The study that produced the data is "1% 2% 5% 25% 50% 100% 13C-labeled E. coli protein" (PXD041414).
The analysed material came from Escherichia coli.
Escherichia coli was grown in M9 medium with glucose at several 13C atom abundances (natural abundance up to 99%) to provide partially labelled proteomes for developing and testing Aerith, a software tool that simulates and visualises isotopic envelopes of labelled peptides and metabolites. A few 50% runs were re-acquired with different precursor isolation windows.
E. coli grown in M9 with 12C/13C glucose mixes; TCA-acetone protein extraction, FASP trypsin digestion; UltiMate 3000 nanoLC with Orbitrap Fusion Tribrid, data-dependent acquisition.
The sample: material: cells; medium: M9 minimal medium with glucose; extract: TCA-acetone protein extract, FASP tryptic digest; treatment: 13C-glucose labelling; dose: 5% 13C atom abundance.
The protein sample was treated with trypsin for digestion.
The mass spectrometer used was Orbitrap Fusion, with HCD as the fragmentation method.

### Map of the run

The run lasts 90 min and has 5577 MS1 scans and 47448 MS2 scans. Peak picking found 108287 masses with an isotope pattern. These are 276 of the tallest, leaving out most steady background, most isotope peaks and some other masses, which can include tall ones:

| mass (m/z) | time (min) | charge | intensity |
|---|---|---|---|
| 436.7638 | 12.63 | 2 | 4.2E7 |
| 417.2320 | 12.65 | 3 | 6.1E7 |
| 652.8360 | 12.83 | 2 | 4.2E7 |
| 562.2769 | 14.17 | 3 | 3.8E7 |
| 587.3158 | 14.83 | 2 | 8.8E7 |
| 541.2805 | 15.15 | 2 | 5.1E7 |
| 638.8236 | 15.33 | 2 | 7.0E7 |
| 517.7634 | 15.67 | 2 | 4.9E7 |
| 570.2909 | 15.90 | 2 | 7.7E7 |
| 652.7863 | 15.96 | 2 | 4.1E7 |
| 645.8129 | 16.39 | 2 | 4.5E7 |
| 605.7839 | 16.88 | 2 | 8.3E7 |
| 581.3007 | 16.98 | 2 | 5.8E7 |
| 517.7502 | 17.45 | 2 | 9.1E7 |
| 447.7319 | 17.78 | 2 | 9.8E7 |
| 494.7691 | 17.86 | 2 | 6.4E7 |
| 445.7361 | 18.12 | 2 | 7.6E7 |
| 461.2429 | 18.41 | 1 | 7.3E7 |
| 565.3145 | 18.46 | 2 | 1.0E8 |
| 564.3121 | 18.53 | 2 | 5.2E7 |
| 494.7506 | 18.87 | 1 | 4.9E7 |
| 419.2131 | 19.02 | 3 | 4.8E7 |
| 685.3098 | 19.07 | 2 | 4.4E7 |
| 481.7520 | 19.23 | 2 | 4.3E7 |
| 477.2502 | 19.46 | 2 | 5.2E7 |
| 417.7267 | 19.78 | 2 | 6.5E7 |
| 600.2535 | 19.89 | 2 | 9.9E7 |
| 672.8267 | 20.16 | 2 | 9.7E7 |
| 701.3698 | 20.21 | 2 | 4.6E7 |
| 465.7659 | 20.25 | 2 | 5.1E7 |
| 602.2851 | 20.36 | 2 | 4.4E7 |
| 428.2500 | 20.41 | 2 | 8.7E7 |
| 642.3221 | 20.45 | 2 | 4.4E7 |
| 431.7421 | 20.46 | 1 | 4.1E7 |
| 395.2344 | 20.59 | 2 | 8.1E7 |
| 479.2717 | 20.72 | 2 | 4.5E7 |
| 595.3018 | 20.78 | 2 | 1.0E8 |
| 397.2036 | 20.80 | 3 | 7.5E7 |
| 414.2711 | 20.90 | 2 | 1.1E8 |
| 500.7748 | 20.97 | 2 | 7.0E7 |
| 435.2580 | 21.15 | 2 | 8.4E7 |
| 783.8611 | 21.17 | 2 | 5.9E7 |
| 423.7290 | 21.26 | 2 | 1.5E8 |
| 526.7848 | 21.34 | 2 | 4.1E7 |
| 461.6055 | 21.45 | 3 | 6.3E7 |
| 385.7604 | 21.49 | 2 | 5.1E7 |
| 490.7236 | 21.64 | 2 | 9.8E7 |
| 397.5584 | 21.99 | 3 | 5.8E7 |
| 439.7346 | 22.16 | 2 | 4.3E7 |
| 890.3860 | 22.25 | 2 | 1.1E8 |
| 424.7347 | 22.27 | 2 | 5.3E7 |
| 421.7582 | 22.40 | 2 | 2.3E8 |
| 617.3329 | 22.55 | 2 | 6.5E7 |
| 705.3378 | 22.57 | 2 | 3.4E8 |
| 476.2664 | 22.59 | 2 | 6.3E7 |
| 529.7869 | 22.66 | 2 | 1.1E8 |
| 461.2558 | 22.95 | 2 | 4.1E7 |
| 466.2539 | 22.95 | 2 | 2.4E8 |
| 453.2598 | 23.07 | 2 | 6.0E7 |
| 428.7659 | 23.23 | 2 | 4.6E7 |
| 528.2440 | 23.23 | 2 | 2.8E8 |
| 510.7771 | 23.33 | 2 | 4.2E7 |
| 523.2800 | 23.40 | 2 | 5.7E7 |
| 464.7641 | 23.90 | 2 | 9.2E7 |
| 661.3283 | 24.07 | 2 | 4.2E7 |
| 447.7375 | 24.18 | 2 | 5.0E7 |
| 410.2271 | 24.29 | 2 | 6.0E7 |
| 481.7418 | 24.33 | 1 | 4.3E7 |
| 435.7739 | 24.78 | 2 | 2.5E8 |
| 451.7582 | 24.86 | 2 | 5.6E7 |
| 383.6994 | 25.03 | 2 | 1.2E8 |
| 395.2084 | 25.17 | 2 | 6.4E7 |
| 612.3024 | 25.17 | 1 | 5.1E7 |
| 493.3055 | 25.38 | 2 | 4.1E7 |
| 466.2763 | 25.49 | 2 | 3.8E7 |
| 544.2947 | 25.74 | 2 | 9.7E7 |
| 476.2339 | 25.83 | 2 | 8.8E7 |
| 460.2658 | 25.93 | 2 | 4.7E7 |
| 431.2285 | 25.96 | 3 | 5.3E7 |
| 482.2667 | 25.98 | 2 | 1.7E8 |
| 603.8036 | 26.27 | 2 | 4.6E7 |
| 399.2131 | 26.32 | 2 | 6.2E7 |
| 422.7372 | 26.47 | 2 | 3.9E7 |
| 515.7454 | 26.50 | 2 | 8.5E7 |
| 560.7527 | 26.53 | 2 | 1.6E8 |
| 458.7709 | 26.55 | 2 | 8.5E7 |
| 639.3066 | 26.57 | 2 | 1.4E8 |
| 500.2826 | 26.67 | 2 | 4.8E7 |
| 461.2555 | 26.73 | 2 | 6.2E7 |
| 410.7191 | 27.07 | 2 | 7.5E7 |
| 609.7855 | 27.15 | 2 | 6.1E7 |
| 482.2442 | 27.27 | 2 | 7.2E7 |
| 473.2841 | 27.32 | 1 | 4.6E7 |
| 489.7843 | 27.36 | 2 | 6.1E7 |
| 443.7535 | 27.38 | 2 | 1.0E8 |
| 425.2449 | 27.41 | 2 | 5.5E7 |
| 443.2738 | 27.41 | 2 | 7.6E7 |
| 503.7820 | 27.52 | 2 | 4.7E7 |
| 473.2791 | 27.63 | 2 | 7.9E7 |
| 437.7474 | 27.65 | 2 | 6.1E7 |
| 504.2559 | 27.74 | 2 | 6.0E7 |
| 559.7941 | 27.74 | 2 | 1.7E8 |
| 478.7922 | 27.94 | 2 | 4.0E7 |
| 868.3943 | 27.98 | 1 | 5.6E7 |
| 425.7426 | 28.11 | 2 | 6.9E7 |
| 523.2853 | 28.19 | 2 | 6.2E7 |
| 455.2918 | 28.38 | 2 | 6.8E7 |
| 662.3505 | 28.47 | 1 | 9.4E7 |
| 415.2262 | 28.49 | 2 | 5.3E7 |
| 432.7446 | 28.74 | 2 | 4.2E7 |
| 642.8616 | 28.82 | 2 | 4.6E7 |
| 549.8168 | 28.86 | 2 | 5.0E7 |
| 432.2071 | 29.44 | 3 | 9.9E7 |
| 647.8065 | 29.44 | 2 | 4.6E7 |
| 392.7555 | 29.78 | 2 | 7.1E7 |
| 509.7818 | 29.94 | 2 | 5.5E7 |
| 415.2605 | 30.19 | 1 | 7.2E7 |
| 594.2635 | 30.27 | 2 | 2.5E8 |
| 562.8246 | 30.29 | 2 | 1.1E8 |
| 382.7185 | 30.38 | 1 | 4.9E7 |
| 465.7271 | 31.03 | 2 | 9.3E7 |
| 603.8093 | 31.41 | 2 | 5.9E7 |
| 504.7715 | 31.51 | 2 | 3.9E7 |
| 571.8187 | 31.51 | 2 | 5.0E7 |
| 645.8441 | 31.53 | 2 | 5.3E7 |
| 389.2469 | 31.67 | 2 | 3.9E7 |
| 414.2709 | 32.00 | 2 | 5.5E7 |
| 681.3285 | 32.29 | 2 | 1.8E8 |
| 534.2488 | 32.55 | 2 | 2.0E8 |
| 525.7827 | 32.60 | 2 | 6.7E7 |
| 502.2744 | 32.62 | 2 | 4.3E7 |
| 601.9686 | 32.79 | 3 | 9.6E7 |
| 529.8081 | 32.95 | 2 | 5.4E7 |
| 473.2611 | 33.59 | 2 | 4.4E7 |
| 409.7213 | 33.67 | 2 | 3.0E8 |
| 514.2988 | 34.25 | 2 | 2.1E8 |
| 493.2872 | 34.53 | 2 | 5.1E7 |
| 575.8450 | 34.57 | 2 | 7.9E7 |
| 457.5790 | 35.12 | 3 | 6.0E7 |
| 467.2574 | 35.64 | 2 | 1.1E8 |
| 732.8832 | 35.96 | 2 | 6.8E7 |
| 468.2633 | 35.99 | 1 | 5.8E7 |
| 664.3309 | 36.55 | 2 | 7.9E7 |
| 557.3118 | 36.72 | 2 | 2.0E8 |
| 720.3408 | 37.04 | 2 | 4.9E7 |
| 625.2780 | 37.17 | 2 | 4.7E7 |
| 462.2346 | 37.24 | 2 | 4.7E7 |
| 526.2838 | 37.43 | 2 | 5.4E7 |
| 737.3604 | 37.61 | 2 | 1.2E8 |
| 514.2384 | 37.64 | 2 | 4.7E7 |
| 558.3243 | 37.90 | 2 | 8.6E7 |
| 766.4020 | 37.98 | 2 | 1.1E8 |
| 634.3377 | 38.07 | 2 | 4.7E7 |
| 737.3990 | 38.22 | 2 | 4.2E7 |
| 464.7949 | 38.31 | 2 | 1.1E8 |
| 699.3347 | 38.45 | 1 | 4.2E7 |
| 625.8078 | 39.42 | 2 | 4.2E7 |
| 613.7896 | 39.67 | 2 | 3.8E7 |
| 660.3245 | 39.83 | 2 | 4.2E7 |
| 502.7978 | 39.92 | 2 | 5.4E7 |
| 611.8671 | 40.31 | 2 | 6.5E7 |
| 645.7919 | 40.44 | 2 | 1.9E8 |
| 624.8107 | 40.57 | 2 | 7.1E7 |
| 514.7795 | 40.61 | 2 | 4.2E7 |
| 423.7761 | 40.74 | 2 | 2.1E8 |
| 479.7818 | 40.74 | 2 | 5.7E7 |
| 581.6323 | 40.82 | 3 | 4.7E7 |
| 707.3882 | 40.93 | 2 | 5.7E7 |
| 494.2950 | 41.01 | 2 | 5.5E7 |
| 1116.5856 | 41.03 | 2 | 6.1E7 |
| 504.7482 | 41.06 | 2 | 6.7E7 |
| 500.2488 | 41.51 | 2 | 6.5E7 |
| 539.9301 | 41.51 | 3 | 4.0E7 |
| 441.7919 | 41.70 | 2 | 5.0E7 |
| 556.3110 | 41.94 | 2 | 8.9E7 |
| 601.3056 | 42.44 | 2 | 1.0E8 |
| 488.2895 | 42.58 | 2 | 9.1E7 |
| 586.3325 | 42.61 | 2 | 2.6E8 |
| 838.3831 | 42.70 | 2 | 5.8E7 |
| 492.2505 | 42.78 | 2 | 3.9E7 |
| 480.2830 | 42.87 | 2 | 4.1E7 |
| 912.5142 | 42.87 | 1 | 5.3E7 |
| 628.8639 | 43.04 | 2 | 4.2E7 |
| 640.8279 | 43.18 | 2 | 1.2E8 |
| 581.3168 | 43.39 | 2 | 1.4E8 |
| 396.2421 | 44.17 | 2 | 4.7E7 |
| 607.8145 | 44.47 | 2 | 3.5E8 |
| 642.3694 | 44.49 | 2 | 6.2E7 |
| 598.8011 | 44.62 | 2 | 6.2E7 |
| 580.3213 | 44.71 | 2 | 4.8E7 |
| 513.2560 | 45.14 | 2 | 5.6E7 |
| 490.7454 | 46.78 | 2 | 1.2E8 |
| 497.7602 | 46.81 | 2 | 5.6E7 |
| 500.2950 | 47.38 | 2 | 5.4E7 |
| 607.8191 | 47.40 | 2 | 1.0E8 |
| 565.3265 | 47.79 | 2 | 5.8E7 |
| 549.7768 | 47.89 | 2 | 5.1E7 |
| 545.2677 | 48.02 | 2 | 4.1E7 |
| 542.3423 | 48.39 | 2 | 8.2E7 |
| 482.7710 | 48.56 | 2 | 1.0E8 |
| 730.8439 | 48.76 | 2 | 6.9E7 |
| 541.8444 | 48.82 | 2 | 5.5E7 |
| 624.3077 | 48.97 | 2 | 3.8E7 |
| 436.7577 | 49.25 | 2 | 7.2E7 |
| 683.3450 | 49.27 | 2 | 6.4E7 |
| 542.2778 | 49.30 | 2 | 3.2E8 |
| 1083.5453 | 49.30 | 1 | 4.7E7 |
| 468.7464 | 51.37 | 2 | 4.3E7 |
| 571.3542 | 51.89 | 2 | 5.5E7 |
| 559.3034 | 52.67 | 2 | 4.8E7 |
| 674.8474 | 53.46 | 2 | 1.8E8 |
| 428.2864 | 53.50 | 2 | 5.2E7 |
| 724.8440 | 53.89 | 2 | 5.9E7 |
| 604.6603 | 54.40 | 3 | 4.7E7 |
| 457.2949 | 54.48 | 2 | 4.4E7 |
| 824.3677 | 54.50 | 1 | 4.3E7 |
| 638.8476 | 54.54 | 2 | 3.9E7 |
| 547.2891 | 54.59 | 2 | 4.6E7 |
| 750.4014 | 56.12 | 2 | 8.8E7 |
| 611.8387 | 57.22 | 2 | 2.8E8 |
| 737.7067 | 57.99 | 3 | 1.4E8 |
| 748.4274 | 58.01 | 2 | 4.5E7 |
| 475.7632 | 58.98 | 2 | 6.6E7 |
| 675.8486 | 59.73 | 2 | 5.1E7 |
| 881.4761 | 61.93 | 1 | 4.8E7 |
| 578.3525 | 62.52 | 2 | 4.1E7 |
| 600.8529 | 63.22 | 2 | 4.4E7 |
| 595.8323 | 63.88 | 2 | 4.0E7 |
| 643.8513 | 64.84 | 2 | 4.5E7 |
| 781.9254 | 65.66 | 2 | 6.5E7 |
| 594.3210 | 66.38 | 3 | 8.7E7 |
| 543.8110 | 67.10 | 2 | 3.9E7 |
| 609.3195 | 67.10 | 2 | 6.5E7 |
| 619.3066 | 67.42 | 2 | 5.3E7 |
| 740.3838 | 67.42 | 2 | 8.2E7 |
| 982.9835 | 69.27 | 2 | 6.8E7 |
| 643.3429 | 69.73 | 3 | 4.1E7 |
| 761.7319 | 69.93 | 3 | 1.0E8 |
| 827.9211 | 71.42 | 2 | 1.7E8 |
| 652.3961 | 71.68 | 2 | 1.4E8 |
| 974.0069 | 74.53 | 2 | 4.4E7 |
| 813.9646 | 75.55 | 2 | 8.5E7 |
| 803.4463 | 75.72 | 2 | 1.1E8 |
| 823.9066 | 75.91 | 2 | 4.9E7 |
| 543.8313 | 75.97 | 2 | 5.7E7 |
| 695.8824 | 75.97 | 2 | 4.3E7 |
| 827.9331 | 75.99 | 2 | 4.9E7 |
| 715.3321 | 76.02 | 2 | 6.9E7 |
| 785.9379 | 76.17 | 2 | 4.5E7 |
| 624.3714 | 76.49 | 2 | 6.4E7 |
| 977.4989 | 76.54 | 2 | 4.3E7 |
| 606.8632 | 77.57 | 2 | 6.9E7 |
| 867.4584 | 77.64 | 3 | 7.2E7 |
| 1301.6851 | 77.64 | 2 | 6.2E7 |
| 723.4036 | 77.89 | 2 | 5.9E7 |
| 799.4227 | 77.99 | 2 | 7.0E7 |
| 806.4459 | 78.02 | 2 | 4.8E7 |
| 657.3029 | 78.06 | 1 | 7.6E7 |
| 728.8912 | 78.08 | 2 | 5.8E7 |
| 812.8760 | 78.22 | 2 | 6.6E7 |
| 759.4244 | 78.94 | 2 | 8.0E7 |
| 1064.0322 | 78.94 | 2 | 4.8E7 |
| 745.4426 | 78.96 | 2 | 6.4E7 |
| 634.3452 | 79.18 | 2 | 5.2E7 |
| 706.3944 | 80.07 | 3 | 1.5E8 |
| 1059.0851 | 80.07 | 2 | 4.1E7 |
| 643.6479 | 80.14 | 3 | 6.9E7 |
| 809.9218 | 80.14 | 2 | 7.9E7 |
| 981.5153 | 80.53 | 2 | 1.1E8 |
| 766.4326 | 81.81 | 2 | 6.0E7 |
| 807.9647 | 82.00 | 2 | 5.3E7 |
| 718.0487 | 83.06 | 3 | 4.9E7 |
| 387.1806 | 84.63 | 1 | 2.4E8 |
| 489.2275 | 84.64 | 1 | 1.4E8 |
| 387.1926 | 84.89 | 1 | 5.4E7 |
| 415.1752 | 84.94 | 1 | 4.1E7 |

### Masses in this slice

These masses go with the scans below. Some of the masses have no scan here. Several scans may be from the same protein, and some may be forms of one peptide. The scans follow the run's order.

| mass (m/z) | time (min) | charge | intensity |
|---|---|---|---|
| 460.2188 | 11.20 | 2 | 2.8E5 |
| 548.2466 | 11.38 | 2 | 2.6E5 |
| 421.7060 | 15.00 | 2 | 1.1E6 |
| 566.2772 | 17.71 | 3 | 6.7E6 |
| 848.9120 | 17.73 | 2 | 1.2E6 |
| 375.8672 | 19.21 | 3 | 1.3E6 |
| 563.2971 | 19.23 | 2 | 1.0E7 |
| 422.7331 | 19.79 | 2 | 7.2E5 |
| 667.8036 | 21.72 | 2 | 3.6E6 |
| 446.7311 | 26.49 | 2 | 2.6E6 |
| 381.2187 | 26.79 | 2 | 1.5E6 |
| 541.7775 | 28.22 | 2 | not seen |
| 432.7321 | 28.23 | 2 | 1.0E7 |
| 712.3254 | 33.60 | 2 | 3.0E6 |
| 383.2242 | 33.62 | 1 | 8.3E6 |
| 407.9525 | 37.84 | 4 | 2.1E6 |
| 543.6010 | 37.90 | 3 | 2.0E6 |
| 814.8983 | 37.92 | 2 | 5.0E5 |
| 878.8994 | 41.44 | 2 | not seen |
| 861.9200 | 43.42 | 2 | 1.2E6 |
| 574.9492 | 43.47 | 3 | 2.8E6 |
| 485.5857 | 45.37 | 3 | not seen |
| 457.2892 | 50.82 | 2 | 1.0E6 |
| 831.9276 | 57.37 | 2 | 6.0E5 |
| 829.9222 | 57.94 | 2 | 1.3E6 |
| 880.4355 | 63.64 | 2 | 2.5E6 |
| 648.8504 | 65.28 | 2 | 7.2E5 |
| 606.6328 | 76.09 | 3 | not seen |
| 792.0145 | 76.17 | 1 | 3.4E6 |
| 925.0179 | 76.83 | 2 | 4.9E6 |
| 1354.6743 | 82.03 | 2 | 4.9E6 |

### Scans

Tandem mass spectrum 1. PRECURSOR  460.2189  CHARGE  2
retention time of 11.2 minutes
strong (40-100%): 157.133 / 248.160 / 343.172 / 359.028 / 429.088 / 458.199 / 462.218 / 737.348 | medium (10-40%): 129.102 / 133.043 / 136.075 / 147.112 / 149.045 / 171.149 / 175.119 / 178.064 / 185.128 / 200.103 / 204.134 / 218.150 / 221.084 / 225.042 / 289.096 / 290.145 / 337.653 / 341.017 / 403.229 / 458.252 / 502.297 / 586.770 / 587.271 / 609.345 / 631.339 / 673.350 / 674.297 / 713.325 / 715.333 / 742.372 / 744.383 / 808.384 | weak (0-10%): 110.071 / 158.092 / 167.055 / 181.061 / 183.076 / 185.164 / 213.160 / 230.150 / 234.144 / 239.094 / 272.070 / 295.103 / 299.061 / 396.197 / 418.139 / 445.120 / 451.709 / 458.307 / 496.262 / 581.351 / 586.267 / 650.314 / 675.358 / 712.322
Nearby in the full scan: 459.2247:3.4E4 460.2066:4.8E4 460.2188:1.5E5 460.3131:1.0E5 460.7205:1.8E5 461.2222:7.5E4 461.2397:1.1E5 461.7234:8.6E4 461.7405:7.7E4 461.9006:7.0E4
Leading candidate: C[Carbamidomethyl]QEVIDR
Est. probability: 0.99
Peaks accounted for: 133.043 a1, 158.092 y1-NH3, 175.119 y1, 272.070 b2-NH3, 289.096 b2, 290.145 y2, 403.229 y3, 418.139 b3, 451.709 p-NH3²⁺, 502.297 y4, 631.339 y5, 742.372 y6-NH3

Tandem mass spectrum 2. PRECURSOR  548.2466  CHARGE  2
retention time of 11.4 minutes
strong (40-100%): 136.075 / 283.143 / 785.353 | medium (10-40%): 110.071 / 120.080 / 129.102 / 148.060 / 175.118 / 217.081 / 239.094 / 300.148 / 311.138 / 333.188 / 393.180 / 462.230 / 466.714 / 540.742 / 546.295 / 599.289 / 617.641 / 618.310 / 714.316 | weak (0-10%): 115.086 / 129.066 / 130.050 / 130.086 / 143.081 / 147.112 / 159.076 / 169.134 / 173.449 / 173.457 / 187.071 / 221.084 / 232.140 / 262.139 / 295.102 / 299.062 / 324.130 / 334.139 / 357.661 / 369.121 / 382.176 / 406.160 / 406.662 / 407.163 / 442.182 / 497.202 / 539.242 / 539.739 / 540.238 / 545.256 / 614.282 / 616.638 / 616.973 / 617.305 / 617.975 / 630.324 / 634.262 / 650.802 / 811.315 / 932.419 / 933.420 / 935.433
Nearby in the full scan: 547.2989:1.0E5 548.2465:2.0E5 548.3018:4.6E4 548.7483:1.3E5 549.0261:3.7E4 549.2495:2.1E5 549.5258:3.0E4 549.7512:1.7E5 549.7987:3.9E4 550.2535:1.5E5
Leading candidate: YFADHETGR
Est. probability: 0.99
Peaks accounted for: 110.071 imm H, 120.080 imm F, 136.075 imm Y, 159.076 int TG, 175.118 y1, 187.071 int AD, 232.140 y2, 283.143 a2, 300.148 y5²⁺, 311.138 b2, 324.130 int ADH, 333.188 y3, 334.139 int FAD, 357.661 y6²⁺, 382.176 b3, 393.180 y7²⁺, 462.230 y4, 466.714 y8²⁺, 497.202 b4, 539.242 p-H2O²⁺, 599.289 y5, 634.262 b5, 714.316 y6, 785.353 y7, 932.419 y8, 933.420 y8 M+1

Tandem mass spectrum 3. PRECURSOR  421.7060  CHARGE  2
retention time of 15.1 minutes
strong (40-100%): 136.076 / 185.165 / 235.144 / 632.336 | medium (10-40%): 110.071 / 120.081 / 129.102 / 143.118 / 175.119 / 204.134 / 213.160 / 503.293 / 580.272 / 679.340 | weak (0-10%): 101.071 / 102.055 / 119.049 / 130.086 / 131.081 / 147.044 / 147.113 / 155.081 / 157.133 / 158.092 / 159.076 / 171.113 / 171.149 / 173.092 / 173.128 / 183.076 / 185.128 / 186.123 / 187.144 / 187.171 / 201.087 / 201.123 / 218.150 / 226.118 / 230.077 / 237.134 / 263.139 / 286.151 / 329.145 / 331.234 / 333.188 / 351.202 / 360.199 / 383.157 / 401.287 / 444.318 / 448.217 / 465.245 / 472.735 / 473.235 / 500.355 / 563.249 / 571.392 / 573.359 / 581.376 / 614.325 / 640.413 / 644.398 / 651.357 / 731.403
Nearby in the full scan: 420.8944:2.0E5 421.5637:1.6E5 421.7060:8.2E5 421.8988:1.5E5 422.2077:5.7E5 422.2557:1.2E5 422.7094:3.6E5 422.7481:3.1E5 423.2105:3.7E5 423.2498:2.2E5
Leading candidate: YVDNFGK
Est. probability: 0.99
Peaks accounted for: 120.081 imm F, 129.102 y1-H2O, 130.086 y1-NH3, 136.076 imm Y, 147.113 y1, 186.123 y2-H2O, 204.134 y2, 230.077 int DN, 235.144 a2, 263.139 b2, 329.145 int VDN, 351.202 y3, 448.217 y4-NH3, 465.245 y4, 563.249 y5-NH3, 580.272 y5, 679.340 y6

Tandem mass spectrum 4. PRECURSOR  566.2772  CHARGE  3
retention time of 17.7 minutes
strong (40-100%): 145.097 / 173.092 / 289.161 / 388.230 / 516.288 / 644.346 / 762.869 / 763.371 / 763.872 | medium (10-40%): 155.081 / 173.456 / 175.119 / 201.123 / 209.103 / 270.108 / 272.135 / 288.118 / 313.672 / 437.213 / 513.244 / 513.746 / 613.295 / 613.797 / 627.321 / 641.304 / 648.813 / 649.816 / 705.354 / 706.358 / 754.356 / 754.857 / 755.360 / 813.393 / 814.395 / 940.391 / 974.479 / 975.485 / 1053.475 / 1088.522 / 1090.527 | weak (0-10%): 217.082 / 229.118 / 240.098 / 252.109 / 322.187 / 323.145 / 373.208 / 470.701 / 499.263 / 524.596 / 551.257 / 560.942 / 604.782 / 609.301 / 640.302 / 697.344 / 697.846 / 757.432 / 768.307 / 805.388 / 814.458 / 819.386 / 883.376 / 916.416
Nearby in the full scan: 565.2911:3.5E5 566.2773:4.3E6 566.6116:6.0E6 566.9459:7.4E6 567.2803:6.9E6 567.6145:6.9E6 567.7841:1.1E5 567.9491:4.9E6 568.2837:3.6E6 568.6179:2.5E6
Leading candidate: ATDIAHNC[Carbamidomethyl]GLQQVNR
Est. probability: 0.99
Peaks accounted for: 145.097 a2, 155.081 b2-H2O, 173.092 b2, 175.119 y1, 201.123 int DI-CO, 209.103 int AH, 217.082 int TD, 229.118 int DI, 252.109 int HN, 270.108 b3-H2O, 272.135 y2-NH3, 288.118 b3, 289.161 y2, 322.187 int IAH, 323.145 int AHN, 388.230 y3, 437.213 int DIAH, 470.701 b9²⁺, 499.263 y4-NH3, 516.288 y4, 604.782 y10-NH3²⁺, 609.301 b6, 613.295 y10²⁺, 613.797 y10²⁺ M+1, 627.321 y5-NH3, 640.302 y11-NH3²⁺, 644.346 y5, 648.813 y11²⁺, 705.354 y12²⁺, 754.356 y13-NH3²⁺, 754.857 y13-NH3²⁺ M+1, 755.360 y13-NH3²⁺ M+2, 757.432 y6, 762.869 y13²⁺, 763.371 y13²⁺ M+1, 763.872 y13²⁺ M+2, 813.393 y14²⁺, 814.458 y7, 883.376 b8, 940.391 b9, 974.479 y8, 1053.475 b10, 1088.522 y9

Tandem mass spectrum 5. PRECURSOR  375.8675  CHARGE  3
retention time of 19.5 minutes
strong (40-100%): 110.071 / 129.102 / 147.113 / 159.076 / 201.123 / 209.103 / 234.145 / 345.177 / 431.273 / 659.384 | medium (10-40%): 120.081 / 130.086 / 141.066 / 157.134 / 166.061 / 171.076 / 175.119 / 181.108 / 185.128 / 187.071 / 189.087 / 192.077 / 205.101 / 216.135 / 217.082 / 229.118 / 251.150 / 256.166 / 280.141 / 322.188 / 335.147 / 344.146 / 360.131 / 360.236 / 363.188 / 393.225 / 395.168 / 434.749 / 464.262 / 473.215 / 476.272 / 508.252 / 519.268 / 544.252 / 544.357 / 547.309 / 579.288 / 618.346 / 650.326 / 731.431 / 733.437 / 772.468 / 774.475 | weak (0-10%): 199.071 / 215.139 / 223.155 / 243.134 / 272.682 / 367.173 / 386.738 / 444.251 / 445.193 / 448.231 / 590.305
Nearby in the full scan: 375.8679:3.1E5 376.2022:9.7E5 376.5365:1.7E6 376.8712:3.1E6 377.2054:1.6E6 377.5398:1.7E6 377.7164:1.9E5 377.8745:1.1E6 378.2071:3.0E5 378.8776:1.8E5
Leading candidate: DAAHLAALESK
Est. probability: 0.99
Peaks accounted for: 110.071 imm H, 129.102 y1-H2O, 130.086 y1-NH3, 147.113 y1, 157.134 int LA-CO, 159.076 a2, 181.108 int AH-CO, 185.128 int LA, 187.071 b2, 189.087 int ES-CO, 199.071 int ES-H2O, 209.103 int AH, 215.139 int LE-CO, 216.135 y2-H2O, 217.082 int ES, 223.155 int HL-CO, 234.145 y2, 243.134 int LE, 251.150 int HL, 256.166 int LAA, 280.141 int AAH, 322.188 int AHL, 345.177 y3-H2O, 363.188 y3, 367.173 a4, 393.225 int AAHL, 395.168 b4, 434.749 y8²⁺, 476.272 y4, 508.252 b5, 547.309 y5, 579.288 b6, 618.346 y6, 650.326 b7, 731.431 y7

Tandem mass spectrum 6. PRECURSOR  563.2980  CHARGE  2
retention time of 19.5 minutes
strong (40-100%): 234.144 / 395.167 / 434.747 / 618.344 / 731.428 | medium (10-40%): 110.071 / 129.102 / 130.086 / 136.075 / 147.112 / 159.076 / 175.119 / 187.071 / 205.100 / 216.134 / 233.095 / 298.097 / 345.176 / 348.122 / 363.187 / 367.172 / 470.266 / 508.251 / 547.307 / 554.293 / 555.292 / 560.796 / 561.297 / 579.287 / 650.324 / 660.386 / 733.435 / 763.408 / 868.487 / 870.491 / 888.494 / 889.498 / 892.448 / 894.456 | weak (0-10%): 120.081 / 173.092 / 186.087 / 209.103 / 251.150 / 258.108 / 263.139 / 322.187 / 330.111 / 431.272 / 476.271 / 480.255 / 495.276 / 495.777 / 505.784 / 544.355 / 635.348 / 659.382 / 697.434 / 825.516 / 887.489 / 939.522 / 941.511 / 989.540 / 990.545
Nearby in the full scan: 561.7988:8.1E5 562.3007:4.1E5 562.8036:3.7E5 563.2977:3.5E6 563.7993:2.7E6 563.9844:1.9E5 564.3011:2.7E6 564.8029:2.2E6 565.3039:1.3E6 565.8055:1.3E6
The same neutral mass as scan 5, at another charge and at about the same time. Recurring here: scan 5's y1, y2, y3, y4, y5, y6, y7 and y8²⁺.
Leading candidate: DAAHLAALESK
Est. probability: 0.99
Peaks accounted for: 110.071 imm H, 129.102 y1-H2O, 130.086 y1-NH3, 147.112 y1, 159.076 a2, 187.071 b2, 209.103 int AH, 216.134 y2-H2O, 234.144 y2, 251.150 int HL, 258.108 b3, 322.187 int AHL, 345.176 y3-H2O, 363.187 y3, 367.172 a4, 395.167 b4, 434.747 y8²⁺, 470.266 y9²⁺, 476.271 y4, 480.255 a5, 505.784 y10²⁺, 508.251 b5, 547.307 y5, 554.293 p-H2O²⁺, 579.287 b6, 618.344 y6, 650.324 b7, 731.428 y7, 763.408 b8, 868.487 y8, 892.448 b9, 939.522 y9

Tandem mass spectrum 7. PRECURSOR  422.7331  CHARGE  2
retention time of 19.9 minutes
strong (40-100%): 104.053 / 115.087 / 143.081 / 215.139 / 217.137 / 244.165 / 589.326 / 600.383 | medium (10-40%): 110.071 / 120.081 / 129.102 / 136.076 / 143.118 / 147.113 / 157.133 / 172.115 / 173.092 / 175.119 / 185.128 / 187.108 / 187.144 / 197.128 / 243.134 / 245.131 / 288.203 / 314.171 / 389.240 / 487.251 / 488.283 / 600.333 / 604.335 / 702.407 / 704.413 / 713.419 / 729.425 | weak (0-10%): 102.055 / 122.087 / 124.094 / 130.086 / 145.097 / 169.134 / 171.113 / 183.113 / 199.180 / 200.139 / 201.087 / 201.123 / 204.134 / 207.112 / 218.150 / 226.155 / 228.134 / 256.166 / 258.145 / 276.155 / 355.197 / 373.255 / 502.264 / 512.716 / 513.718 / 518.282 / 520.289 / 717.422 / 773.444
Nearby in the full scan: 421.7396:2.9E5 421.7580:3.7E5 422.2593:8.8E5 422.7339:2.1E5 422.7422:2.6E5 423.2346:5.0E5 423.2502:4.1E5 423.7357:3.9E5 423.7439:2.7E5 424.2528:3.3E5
Leading candidate: MLINEPK
Est. probability: 0.99
Peaks accounted for: 102.055 imm E, 104.053 imm M, 129.102 y1-H2O, 130.086 y1-NH3, 147.113 y1, 217.137 a2, 226.155 y2-H2O, 244.165 y2, 245.131 b2, 355.197 y3-H2O, 487.251 y4, 600.333 y5, 713.419 y6

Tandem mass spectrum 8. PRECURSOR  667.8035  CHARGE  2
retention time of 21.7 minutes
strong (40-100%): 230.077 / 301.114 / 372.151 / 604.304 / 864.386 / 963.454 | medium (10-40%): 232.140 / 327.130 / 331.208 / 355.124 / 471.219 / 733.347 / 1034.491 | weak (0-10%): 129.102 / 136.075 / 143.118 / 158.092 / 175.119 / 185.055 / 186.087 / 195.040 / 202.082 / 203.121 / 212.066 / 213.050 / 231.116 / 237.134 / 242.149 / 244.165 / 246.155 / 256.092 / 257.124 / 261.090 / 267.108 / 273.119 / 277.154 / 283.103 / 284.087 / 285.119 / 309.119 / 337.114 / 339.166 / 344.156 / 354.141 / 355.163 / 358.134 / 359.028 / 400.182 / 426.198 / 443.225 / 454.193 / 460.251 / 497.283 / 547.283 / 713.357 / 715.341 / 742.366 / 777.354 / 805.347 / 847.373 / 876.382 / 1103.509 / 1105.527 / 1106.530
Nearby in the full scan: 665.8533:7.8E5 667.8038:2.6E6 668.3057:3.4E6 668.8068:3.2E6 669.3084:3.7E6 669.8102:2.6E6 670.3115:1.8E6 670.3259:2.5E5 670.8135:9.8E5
Leading candidate: DNAAVMEGSEVGR
Est. probability: 0.99
Peaks accounted for: 158.092 y1-NH3, 175.119 y1, 186.087 int NA, 202.082 a2, 203.121 int VM-CO, 212.066 b2-H2O, 213.050 b2-NH3, 230.077 b2, 231.116 int VM, 232.140 y2, 242.149 int AAV, 257.124 int NAA, 261.090 int ME, 273.119 a3, 283.103 b3-H2O, 284.087 b3-NH3, 301.114 b3, 331.208 y3, 344.156 a4, 354.141 b4-H2O, 355.124 b4-NH3, 372.151 b4, 443.225 y4-NH3, 454.193 b5-NH3, 460.251 y4, 471.219 b5, 547.283 y5, 604.304 y6, 715.341 y7-H2O, 733.347 y7, 864.386 y8, 963.454 y9, 1034.491 y10, 1105.527 y11, 1106.530 y11 M+1

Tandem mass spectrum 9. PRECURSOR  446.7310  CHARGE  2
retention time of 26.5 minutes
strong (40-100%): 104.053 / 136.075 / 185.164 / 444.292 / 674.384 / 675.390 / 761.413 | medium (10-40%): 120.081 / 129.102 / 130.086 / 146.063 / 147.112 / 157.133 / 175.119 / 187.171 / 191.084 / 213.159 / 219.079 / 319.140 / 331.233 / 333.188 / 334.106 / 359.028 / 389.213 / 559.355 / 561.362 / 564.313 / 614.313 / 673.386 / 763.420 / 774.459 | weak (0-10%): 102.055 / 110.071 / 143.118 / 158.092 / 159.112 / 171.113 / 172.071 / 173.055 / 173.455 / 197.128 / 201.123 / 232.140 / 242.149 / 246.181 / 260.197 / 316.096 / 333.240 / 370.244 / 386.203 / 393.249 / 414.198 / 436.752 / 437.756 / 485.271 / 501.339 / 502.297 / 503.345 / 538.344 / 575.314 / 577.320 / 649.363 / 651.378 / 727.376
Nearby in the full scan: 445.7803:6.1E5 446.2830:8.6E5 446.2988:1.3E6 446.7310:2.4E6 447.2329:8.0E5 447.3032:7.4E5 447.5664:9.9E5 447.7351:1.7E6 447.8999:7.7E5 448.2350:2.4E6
Leading candidate: MSDLLTGR
Est. probability: 0.99
Peaks accounted for: 104.053 imm M, 158.092 y1-NH3, 175.119 y1, 191.084 a2, 219.079 b2, 232.140 y2, 316.096 b3-H2O, 333.188 y3, 334.106 b3, 559.355 y5, 674.384 y6, 761.413 y7

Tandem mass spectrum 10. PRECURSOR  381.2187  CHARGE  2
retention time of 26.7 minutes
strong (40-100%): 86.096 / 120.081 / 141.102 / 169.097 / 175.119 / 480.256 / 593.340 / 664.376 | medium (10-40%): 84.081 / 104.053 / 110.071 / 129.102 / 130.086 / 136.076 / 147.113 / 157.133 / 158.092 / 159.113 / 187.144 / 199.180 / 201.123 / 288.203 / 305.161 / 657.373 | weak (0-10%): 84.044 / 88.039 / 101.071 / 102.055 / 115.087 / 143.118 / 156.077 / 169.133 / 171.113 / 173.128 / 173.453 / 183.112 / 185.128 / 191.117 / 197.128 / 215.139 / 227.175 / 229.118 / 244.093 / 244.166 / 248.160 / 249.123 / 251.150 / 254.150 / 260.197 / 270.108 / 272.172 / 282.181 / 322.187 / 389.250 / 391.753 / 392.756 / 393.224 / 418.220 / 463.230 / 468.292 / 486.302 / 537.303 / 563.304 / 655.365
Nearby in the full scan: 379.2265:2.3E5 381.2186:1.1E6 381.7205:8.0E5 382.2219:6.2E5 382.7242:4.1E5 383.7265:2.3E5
Leading candidate: PALSAFR
Est. probability: 0.99
Peaks accounted for: 86.096 imm L/I, 120.081 imm F, 141.102 a2, 157.133 int AL-CO, 158.092 y1-NH3, 169.097 b2, 173.128 int LS-CO, 175.119 y1, 183.112 int LS-H2O, 185.128 int AL, 201.123 int LS, 282.181 b3, 305.161 y2-NH3, 322.187 y2, 393.224 y3, 463.230 y4-NH3, 480.256 y4, 593.340 y5, 664.376 y6

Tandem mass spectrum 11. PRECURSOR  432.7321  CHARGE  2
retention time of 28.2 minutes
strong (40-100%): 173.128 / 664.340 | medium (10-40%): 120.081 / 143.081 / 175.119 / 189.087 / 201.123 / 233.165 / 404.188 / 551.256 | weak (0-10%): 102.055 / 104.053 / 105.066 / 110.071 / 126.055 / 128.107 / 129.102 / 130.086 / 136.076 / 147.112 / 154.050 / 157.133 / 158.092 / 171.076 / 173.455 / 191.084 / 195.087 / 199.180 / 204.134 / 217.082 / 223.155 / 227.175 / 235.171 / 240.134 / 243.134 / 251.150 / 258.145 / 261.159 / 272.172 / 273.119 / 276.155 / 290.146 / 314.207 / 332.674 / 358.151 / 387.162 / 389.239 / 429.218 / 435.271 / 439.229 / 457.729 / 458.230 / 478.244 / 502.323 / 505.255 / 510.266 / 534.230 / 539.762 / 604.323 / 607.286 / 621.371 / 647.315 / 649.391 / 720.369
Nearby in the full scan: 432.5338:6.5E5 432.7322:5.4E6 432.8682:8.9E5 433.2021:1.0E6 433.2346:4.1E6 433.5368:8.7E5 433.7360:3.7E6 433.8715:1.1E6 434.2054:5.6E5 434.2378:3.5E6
Leading candidate: SILFNDR
Est. probability: 0.99
Peaks accounted for: 120.081 imm F, 158.092 y1-NH3, 173.128 a2, 175.119 y1, 199.180 int IL-CO, 201.123 b2, 227.175 int IL, 233.165 int LF-CO, 261.159 int LF, 273.119 y2-NH3, 290.146 y2, 314.207 b3, 332.674 y5²⁺, 387.162 y3-NH3, 404.188 y3, 534.230 y4-NH3, 551.256 y4, 647.315 y5-NH3, 664.340 y5

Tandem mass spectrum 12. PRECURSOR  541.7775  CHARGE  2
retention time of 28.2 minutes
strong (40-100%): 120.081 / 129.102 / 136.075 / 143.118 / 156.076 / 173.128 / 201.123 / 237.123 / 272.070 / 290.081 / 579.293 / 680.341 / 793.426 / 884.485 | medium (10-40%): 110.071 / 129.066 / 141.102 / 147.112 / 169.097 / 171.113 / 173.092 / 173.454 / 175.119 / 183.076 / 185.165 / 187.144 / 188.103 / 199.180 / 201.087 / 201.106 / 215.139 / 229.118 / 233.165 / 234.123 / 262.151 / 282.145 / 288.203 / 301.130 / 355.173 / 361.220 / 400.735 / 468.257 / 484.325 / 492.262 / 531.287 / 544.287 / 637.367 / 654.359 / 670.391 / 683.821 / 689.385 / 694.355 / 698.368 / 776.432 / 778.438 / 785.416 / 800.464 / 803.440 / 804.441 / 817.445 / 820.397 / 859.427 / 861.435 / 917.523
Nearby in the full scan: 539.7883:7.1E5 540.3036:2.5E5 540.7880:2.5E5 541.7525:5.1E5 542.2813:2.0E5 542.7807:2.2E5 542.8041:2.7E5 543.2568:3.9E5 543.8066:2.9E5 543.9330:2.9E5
Leading candidate: EAVESVLAQH
Est. probability: 0.80
Not ruled out: other, 0.20
Peaks accounted for: 110.071 imm H, 156.076 y1, 173.092 a2, 183.076 b2-H2O, 201.087 b2, 282.145 b3-H2O, 355.173 y3, 468.257 y4, 654.359 y6

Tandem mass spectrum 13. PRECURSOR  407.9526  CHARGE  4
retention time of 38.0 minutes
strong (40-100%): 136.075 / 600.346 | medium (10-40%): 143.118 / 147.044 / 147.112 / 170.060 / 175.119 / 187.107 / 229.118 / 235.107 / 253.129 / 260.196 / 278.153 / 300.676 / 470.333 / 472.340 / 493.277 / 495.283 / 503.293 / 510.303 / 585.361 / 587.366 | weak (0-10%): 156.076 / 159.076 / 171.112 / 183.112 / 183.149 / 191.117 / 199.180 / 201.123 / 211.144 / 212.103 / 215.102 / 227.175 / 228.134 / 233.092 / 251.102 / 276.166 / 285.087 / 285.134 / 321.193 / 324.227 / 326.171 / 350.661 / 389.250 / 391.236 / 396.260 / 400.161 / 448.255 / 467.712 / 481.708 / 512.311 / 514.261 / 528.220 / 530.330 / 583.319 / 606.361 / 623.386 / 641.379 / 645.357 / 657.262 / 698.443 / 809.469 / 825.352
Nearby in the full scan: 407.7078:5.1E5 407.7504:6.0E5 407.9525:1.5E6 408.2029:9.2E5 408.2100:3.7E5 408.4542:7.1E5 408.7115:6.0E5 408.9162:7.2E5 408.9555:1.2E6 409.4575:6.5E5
Leading candidate: YDFHQEPAHILMK
Est. probability: 0.90
Peaks accounted for: 136.075 imm Y, 147.112 y1, 251.102 a2, 278.153 y2, 321.193 y5²⁺, 391.236 y3, 400.161 int DFH, 528.220 int DFHQ, 641.379 y5, 809.469 y7
Apparently also in the isolation window: GGLDPLLK, charge 2, m/z 406.75; its peaks: 228.134 b3, 260.196 y2, 470.333 y4, 585.361 y5, 698.443 y6

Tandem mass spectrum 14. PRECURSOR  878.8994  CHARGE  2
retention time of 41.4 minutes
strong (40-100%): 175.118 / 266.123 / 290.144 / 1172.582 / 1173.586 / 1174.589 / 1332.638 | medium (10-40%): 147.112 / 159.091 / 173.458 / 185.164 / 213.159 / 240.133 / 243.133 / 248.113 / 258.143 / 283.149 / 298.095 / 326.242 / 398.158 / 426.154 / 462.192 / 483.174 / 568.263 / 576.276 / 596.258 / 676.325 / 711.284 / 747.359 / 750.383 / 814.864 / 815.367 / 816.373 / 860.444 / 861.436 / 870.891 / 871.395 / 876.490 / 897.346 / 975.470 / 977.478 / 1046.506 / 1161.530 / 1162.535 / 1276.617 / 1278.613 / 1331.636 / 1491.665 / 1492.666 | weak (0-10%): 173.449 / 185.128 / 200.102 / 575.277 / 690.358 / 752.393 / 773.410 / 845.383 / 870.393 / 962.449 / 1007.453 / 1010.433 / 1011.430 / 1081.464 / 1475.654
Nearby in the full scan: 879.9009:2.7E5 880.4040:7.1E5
Leading candidate: AGHC[Carbamidomethyl]GIDADIATLGDDR
Est. probability: 0.99
Peaks accounted for: 175.118 y1, 185.128 int IA, 248.113 b3-H2O, 266.123 b3, 290.144 y2, 298.095 int HC[Carbamidomethyl], 398.158 a4, 426.154 b4, 462.192 y4, 483.174 b5, 568.263 a6, 575.277 y5, 596.258 b6, 676.325 y6, 711.284 b7, 747.359 y7, 814.864 y15²⁺, 815.367 y15²⁺ M+1, 860.444 y8, 897.346 b9, 975.470 y9, 1010.433 b10, 1011.430 b10 M+1, 1046.506 y10, 1081.464 b11, 1161.530 y11, 1162.535 y11 M+1, 1331.636 y13, 1332.638 y13 M+1, 1491.665 y14, 1492.666 y14 M+1

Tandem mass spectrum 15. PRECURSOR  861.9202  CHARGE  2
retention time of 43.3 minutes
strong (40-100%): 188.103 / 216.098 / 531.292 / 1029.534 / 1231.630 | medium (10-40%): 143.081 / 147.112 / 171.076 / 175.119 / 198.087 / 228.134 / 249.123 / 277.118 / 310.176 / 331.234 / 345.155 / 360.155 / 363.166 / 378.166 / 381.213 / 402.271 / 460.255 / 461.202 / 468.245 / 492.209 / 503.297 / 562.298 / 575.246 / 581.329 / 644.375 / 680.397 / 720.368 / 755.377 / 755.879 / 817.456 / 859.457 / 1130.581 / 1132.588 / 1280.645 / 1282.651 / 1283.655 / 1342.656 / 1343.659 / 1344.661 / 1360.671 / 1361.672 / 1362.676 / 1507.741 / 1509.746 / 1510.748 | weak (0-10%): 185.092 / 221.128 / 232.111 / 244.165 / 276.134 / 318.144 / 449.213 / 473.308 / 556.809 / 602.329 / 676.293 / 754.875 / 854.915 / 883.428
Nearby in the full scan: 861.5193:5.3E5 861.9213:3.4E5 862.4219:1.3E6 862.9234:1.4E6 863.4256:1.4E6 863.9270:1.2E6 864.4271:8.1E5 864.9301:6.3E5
Leading candidate: NTFETTPDHVLSAYK
Est. probability: 0.99
Peaks accounted for: 147.112 y1, 188.103 a2, 198.087 b2-H2O, 216.098 b2, 221.128 int TF-CO, 249.123 int TF, 277.118 int FE, 310.176 y2, 345.155 b3-H2O, 360.155 int TFE-H2O, 363.166 b3, 378.166 int TFE, 381.213 y3, 449.213 int PDHV, 468.245 y4, 492.209 b4, 562.298 int PDHVL, 575.246 b5-H2O, 581.329 y5, 676.293 b6-H2O, 680.397 y6, 817.456 y7, 1029.534 y9, 1130.581 y10, 1231.630 y11, 1342.656 y12-H2O, 1343.659 y12-H2O M+1, 1344.661 y12-H2O M+2, 1360.671 y12, 1361.672 y12 M+1, 1362.676 y12 M+2, 1507.741 y13

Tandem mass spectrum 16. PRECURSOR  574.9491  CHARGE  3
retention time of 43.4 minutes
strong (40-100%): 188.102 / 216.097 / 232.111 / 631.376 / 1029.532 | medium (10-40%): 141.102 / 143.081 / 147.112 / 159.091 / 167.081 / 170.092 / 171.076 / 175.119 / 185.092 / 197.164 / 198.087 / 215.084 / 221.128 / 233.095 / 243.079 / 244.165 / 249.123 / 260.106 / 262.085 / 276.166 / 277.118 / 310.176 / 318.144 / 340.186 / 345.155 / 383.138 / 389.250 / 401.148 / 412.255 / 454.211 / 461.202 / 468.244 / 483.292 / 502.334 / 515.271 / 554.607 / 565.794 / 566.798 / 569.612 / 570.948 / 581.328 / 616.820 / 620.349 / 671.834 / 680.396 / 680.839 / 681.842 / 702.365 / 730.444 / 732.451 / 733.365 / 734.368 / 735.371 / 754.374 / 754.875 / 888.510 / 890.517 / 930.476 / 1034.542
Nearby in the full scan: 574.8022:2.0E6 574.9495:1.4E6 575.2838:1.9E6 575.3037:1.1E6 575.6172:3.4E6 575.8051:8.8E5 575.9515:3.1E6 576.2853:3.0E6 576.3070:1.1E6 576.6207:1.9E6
The same neutral mass as scan 15, in a different charge state and at about the same time. Shared peaks include that scan's b2, y1, y2, y4, y5, y6 and y9.
Leading candidate: NTFETTPDHVLSAYK
Est. probability: 0.99
Peaks accounted for: 147.112 y1, 188.102 a2, 198.087 b2-H2O, 216.097 b2, 310.176 y2, 345.155 b3-H2O, 468.244 y4, 515.271 y9²⁺, 565.794 y10²⁺, 581.328 y5, 671.834 y12-H2O²⁺, 680.396 y6, 680.839 y12²⁺, 754.374 y13²⁺, 754.875 y13²⁺ M+1, 1029.532 y9

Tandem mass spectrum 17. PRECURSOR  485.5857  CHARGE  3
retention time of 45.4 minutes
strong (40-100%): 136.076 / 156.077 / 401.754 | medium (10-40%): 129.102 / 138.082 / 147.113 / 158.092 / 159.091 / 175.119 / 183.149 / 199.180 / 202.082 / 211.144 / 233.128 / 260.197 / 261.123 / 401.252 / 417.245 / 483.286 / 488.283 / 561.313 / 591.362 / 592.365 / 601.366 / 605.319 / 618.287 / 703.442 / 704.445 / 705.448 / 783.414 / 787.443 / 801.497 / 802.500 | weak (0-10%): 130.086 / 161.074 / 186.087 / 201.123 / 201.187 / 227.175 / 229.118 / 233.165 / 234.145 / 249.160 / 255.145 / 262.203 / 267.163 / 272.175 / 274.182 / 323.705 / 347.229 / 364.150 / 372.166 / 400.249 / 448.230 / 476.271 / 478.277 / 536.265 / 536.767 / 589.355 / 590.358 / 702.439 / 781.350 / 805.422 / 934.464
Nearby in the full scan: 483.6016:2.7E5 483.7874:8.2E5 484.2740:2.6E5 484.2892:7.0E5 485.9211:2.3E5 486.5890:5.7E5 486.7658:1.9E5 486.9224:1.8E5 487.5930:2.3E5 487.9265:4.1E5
Leading candidate: LPVHNIYAEYVH
Est. probability: 0.85
Not ruled out: other, 0.15
Peaks accounted for: 136.076 imm Y, 156.077 y1, 183.149 a2, 211.144 b2, 255.145 y2, 364.150 int YAE, 448.230 int PVHN, 561.313 b5, 618.287 y5, 781.350 y6

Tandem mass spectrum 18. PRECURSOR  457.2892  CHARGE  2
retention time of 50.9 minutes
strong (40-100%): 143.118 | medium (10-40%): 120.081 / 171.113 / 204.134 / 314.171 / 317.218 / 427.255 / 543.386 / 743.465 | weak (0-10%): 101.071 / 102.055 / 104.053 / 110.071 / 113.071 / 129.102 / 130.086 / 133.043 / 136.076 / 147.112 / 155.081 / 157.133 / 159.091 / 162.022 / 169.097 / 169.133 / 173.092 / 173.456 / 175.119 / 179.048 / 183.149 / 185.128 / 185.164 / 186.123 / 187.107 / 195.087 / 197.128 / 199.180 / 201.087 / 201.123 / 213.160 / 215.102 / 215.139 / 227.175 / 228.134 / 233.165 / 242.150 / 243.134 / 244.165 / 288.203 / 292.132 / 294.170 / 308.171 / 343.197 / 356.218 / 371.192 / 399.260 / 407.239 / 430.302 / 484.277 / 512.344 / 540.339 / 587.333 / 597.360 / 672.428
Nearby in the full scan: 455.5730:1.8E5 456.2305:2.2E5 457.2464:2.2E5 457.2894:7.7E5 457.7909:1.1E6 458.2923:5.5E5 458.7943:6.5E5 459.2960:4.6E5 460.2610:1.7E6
Leading candidate: GIAEIIIGK
Est. probability: 0.99
Peaks accounted for: 102.055 imm E, 129.102 y1-H2O, 130.086 y1-NH3, 143.118 a2, 147.112 y1, 157.133 int IA-CO, 171.113 b2, 173.092 int AE-CO, 185.128 int IA, 186.123 y2-H2O, 187.107 y2-NH3, 199.180 int II-CO, 201.087 int AE, 204.134 y2, 215.139 int EI-CO, 227.175 int II, 242.150 b3, 243.134 int EI, 314.171 int IAE, 317.218 y3, 343.197 a4, 356.218 int EII, 371.192 b4, 427.255 int IAEI, 430.302 y4, 484.277 b5, 543.386 y5, 597.360 b6, 672.428 y6, 743.465 y7

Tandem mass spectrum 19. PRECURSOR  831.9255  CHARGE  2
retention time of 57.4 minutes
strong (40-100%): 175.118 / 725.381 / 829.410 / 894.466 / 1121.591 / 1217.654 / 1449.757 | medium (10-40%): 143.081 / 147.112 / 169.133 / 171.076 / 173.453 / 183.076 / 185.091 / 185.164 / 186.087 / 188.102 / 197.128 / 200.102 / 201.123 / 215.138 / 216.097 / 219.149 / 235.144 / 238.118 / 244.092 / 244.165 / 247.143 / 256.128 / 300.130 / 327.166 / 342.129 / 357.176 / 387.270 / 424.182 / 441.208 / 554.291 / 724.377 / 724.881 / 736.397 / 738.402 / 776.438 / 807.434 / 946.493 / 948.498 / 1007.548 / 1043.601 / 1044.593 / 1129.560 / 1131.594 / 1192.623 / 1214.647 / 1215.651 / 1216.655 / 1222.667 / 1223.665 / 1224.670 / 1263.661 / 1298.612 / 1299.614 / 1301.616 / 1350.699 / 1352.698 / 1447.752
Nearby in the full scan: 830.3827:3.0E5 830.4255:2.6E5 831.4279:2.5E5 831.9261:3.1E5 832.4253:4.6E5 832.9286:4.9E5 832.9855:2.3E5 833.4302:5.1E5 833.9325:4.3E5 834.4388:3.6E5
Leading candidate: NTPSAANISAYADIVR
Est. probability: 0.99
Peaks accounted for: 175.118 y1, 188.102 a2, 216.097 b2, 238.118 int PSA-H2O, 256.128 int PSA, 327.166 int PSAA, 357.176 int TPSA, 387.270 y3, 441.208 int PSAAN, 554.291 int PSAANI, 724.377 y14²⁺, 724.881 y14²⁺ M+1, 725.381 y14²⁺ M+2, 736.397 y6, 807.434 y7, 894.466 y8, 1007.548 y9, 1121.591 y10, 1192.623 y11, 1263.661 y12, 1350.699 y13, 1447.752 y14

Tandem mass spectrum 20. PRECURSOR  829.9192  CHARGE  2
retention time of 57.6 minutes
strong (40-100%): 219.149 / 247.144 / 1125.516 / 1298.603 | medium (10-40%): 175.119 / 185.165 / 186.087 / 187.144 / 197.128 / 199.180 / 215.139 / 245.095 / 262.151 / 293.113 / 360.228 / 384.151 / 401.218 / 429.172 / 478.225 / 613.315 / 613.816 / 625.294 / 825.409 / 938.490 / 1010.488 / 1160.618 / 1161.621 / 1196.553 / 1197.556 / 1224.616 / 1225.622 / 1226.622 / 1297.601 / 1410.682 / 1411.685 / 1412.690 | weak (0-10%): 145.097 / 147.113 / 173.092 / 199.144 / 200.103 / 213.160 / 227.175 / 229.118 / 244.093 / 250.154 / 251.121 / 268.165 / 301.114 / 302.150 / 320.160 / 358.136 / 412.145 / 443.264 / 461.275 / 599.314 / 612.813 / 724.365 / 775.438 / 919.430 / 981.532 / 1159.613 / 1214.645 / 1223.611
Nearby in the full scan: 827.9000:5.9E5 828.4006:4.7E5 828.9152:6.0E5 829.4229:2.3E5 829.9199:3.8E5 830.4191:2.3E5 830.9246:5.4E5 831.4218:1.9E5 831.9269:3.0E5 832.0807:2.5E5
Leading candidate: FVITAN[Deamidated]GQTVFSESR isolated at M+2
Est. probability: 0.90
Peaks accounted for: 145.097 int TA-CO, 173.092 int TA, 175.119 y1, 185.165 int VI-CO, 186.087 int GQ, 187.144 int IT-CO, 197.128 int IT-H2O, 213.160 int VI, 215.139 int IT, 219.149 a2, 244.093 int AN[Deamidated]G, 247.144 b2, 262.151 y2, 301.114 int N[Deamidated]GQ, 360.228 b3, 443.264 b4-H2O, 461.275 b4, 478.225 y4, 625.294 y5, 724.365 y6, 825.409 y7, 1010.488 y9, 1125.516 y10, 1196.553 y11, 1197.556 y11 M+1, 1297.601 y12, 1298.603 y12 M+1, 1410.682 y13, 1411.685 y13 M+1, 1412.690 y13 M+2

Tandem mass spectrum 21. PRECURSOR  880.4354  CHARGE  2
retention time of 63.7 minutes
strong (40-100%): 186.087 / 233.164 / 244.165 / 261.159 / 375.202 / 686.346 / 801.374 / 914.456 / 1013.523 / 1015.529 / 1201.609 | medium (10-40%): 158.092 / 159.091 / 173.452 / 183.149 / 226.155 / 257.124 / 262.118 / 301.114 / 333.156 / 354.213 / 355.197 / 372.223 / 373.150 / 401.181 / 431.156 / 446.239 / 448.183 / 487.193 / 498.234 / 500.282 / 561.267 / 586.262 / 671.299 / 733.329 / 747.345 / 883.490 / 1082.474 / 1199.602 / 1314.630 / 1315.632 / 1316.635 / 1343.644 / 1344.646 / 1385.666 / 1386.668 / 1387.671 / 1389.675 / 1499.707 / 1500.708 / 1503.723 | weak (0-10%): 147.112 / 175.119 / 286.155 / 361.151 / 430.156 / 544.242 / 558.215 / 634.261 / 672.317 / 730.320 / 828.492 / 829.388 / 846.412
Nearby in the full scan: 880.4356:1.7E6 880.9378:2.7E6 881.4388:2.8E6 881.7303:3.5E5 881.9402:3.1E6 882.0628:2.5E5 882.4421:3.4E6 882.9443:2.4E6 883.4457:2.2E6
Leading candidate: IFNADWVIDGEQQPK
Est. probability: 0.99
Peaks accounted for: 147.112 y1, 158.092 int NA-CO, 159.091 imm W, 186.087 int NA, 226.155 y2-H2O, 233.164 a2, 244.165 y2, 257.124 int QQ, 261.159 b2, 262.118 int FN, 286.155 int WV, 301.114 int NAD, 333.156 int FNA, 354.213 y3-H2O, 355.197 y3-NH3, 372.223 y3, 373.150 int ADW, 375.202 b3, 401.181 int DWV, 430.156 int DGEQ, 446.239 b4, 448.183 int FNAD, 487.193 int NADW, 500.282 y4, 544.242 b5-NH3, 561.267 b5, 686.346 y6, 730.320 b6-NH3, 747.345 b6, 801.374 y7, 829.388 b7-NH3, 846.412 b7, 914.456 y8, 1013.523 y9, 1199.602 y10, 1314.630 y11, 1315.632 y11 M+1, 1316.635 y11 M+2, 1385.666 y12, 1386.668 y12 M+1, 1387.671 y12 M+2, 1499.707 y13, 1500.708 y13 M+1

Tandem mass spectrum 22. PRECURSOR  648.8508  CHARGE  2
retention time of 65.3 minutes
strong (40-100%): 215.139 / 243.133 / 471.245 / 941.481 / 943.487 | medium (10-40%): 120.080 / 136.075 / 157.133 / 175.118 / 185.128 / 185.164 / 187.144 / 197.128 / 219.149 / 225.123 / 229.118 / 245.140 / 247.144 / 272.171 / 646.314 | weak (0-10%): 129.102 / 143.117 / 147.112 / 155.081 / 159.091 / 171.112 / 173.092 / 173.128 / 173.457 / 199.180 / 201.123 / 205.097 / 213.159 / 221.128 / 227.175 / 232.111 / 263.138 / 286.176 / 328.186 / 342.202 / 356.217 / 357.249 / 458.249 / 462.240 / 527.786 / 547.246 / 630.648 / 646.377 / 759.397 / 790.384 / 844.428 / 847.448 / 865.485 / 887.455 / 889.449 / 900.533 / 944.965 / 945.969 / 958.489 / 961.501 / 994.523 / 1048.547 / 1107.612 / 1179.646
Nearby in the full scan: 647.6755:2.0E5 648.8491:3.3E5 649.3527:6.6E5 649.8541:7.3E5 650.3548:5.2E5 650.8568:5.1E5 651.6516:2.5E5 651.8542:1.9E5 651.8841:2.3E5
Leading candidate: ELIPGSELWPR
Est. probability: 0.99
Peaks accounted for: 155.081 int PG, 159.091 imm W, 175.118 y1, 199.180 int LI-CO, 215.139 a2, 225.123 b2-H2O, 227.175 int LI, 243.133 b2, 272.171 y2, 356.217 b3, 458.249 y3, 462.240 y8-H2O²⁺, 471.245 y8²⁺, 527.786 y9²⁺, 844.428 y7, 941.481 y8

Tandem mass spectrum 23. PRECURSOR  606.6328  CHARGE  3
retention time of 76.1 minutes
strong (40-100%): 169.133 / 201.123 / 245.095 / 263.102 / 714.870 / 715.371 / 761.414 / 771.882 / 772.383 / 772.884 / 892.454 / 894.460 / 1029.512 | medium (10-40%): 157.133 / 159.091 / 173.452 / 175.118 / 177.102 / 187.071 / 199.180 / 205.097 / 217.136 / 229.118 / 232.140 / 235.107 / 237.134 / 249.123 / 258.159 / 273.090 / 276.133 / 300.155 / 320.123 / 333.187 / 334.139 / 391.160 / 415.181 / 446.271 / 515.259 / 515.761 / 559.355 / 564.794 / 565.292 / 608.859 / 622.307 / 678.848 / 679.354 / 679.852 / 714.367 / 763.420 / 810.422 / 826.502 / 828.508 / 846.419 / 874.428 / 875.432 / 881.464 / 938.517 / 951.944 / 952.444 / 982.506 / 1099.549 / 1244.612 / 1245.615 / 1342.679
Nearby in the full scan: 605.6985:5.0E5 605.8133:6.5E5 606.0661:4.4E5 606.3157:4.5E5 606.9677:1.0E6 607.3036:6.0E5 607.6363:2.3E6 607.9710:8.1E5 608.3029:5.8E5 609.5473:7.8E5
Compared with scan 9, the neutral mass is about 925.43 Da heavier. Recurring here: scan 9's y1, y2, y3, y5 and y7.
Leading candidate: AGFDAIDVHMSDLLTGR
Est. probability: 0.99
Peaks accounted for: 175.118 y1, 232.140 y2, 276.133 b3, 300.155 int DAI, 320.123 int GFD, 333.187 y3, 334.139 int FDA, 391.160 b4, 415.181 int DAID, 446.271 y4, 515.259 y9²⁺, 515.761 y9²⁺ M+1, 559.355 y5, 564.794 y10²⁺, 565.292 y10²⁺ M+1, 622.307 y11²⁺, 678.848 y12²⁺, 679.354 y12²⁺ M+1, 679.852 y12²⁺ M+2, 714.367 y13²⁺, 714.870 y13²⁺ M+1, 715.371 y13²⁺ M+2, 761.414 y7, 771.882 y14²⁺, 772.383 y14²⁺ M+1, 772.884 y14²⁺ M+2, 875.432 y8-NH3, 892.454 y8, 1029.512 y9

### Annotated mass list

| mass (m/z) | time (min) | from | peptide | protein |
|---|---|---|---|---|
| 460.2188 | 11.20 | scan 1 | C[Carbamidomethyl]QEVIDR | purL |
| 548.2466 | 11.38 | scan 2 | YFADHETGR | purL |
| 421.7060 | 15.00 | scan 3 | YVDNFGK | purL |
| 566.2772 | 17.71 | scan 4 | ATDIAHNC[Carbamidomethyl]GLQQVNR | purL |
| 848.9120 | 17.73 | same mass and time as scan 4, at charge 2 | ATDIAHNC[Carbamidomethyl]GLQQVNR | purL |
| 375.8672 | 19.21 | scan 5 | DAAHLAALESK | purL |
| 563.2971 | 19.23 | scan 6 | DAAHLAALESK | purL |
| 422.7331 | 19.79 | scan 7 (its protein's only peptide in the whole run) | MLINEPK | yraR (rests on one peptide) |
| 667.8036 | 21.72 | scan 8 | DNAAVMEGSEVGR | purL |
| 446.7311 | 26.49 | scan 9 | MSDLLTGR | purL |
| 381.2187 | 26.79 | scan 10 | PALSAFR | purL |
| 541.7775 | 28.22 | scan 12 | EAVESVLAQH (uncertain) | purL, if the peptide is right |
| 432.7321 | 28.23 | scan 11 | SILFNDR | purL |
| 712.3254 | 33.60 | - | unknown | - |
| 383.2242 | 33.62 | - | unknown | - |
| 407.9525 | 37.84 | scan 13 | YDFHQEPAHILMK | purL |
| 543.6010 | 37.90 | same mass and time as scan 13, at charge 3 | YDFHQEPAHILMK | purL |
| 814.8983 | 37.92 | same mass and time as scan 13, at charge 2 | YDFHQEPAHILMK | purL |
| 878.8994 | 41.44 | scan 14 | AGHC[Carbamidomethyl]GIDADIATLGDDR | purL |
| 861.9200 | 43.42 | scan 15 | NTFETTPDHVLSAYK | purL |
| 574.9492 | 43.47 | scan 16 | NTFETTPDHVLSAYK | purL |
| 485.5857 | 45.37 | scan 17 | LPVHNIYAEYVH | purL |
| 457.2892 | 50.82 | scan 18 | GIAEIIIGK | dnaB |
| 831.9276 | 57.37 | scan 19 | NTPSAANISAYADIVR | dnaB |
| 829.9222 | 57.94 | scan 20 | FVITAN[Deamidated]GQTVFSESR isolated at M+2 | purL |
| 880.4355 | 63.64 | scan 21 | IFNADWVIDGEQQPK | purL |
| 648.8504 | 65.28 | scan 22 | ELIPGSELWPR | purL |
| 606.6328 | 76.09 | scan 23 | AGFDAIDVHMSDLLTGR | purL |
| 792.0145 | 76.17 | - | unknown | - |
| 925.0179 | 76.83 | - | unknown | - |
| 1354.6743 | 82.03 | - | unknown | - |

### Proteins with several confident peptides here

- Scans 1, 2, 3, 4, 5, 6, 8, 9, 10, 11, 13, 14, 15, 16, 17, 20, 21, 22 and 23: 17 peptides of Phosphoribosylformylglycinamidine synthase (purL, P15254). These scans cover residues 9-15, 28-39, 91-105, 221-235, 243-292, 481-487, 900-916, 964-978, 1063-1079, 1109-1115, 1146-1156, 1205-1215 and 1222-1228 of its 1295 residues. Scan 12 may belong here too.
- Scans 18 and 19: 2 peptides of Replicative DNA helicase DnaB (dnaB, P0ACB0). These scans cover residues 112-127 and 432-440 of its 471 residues.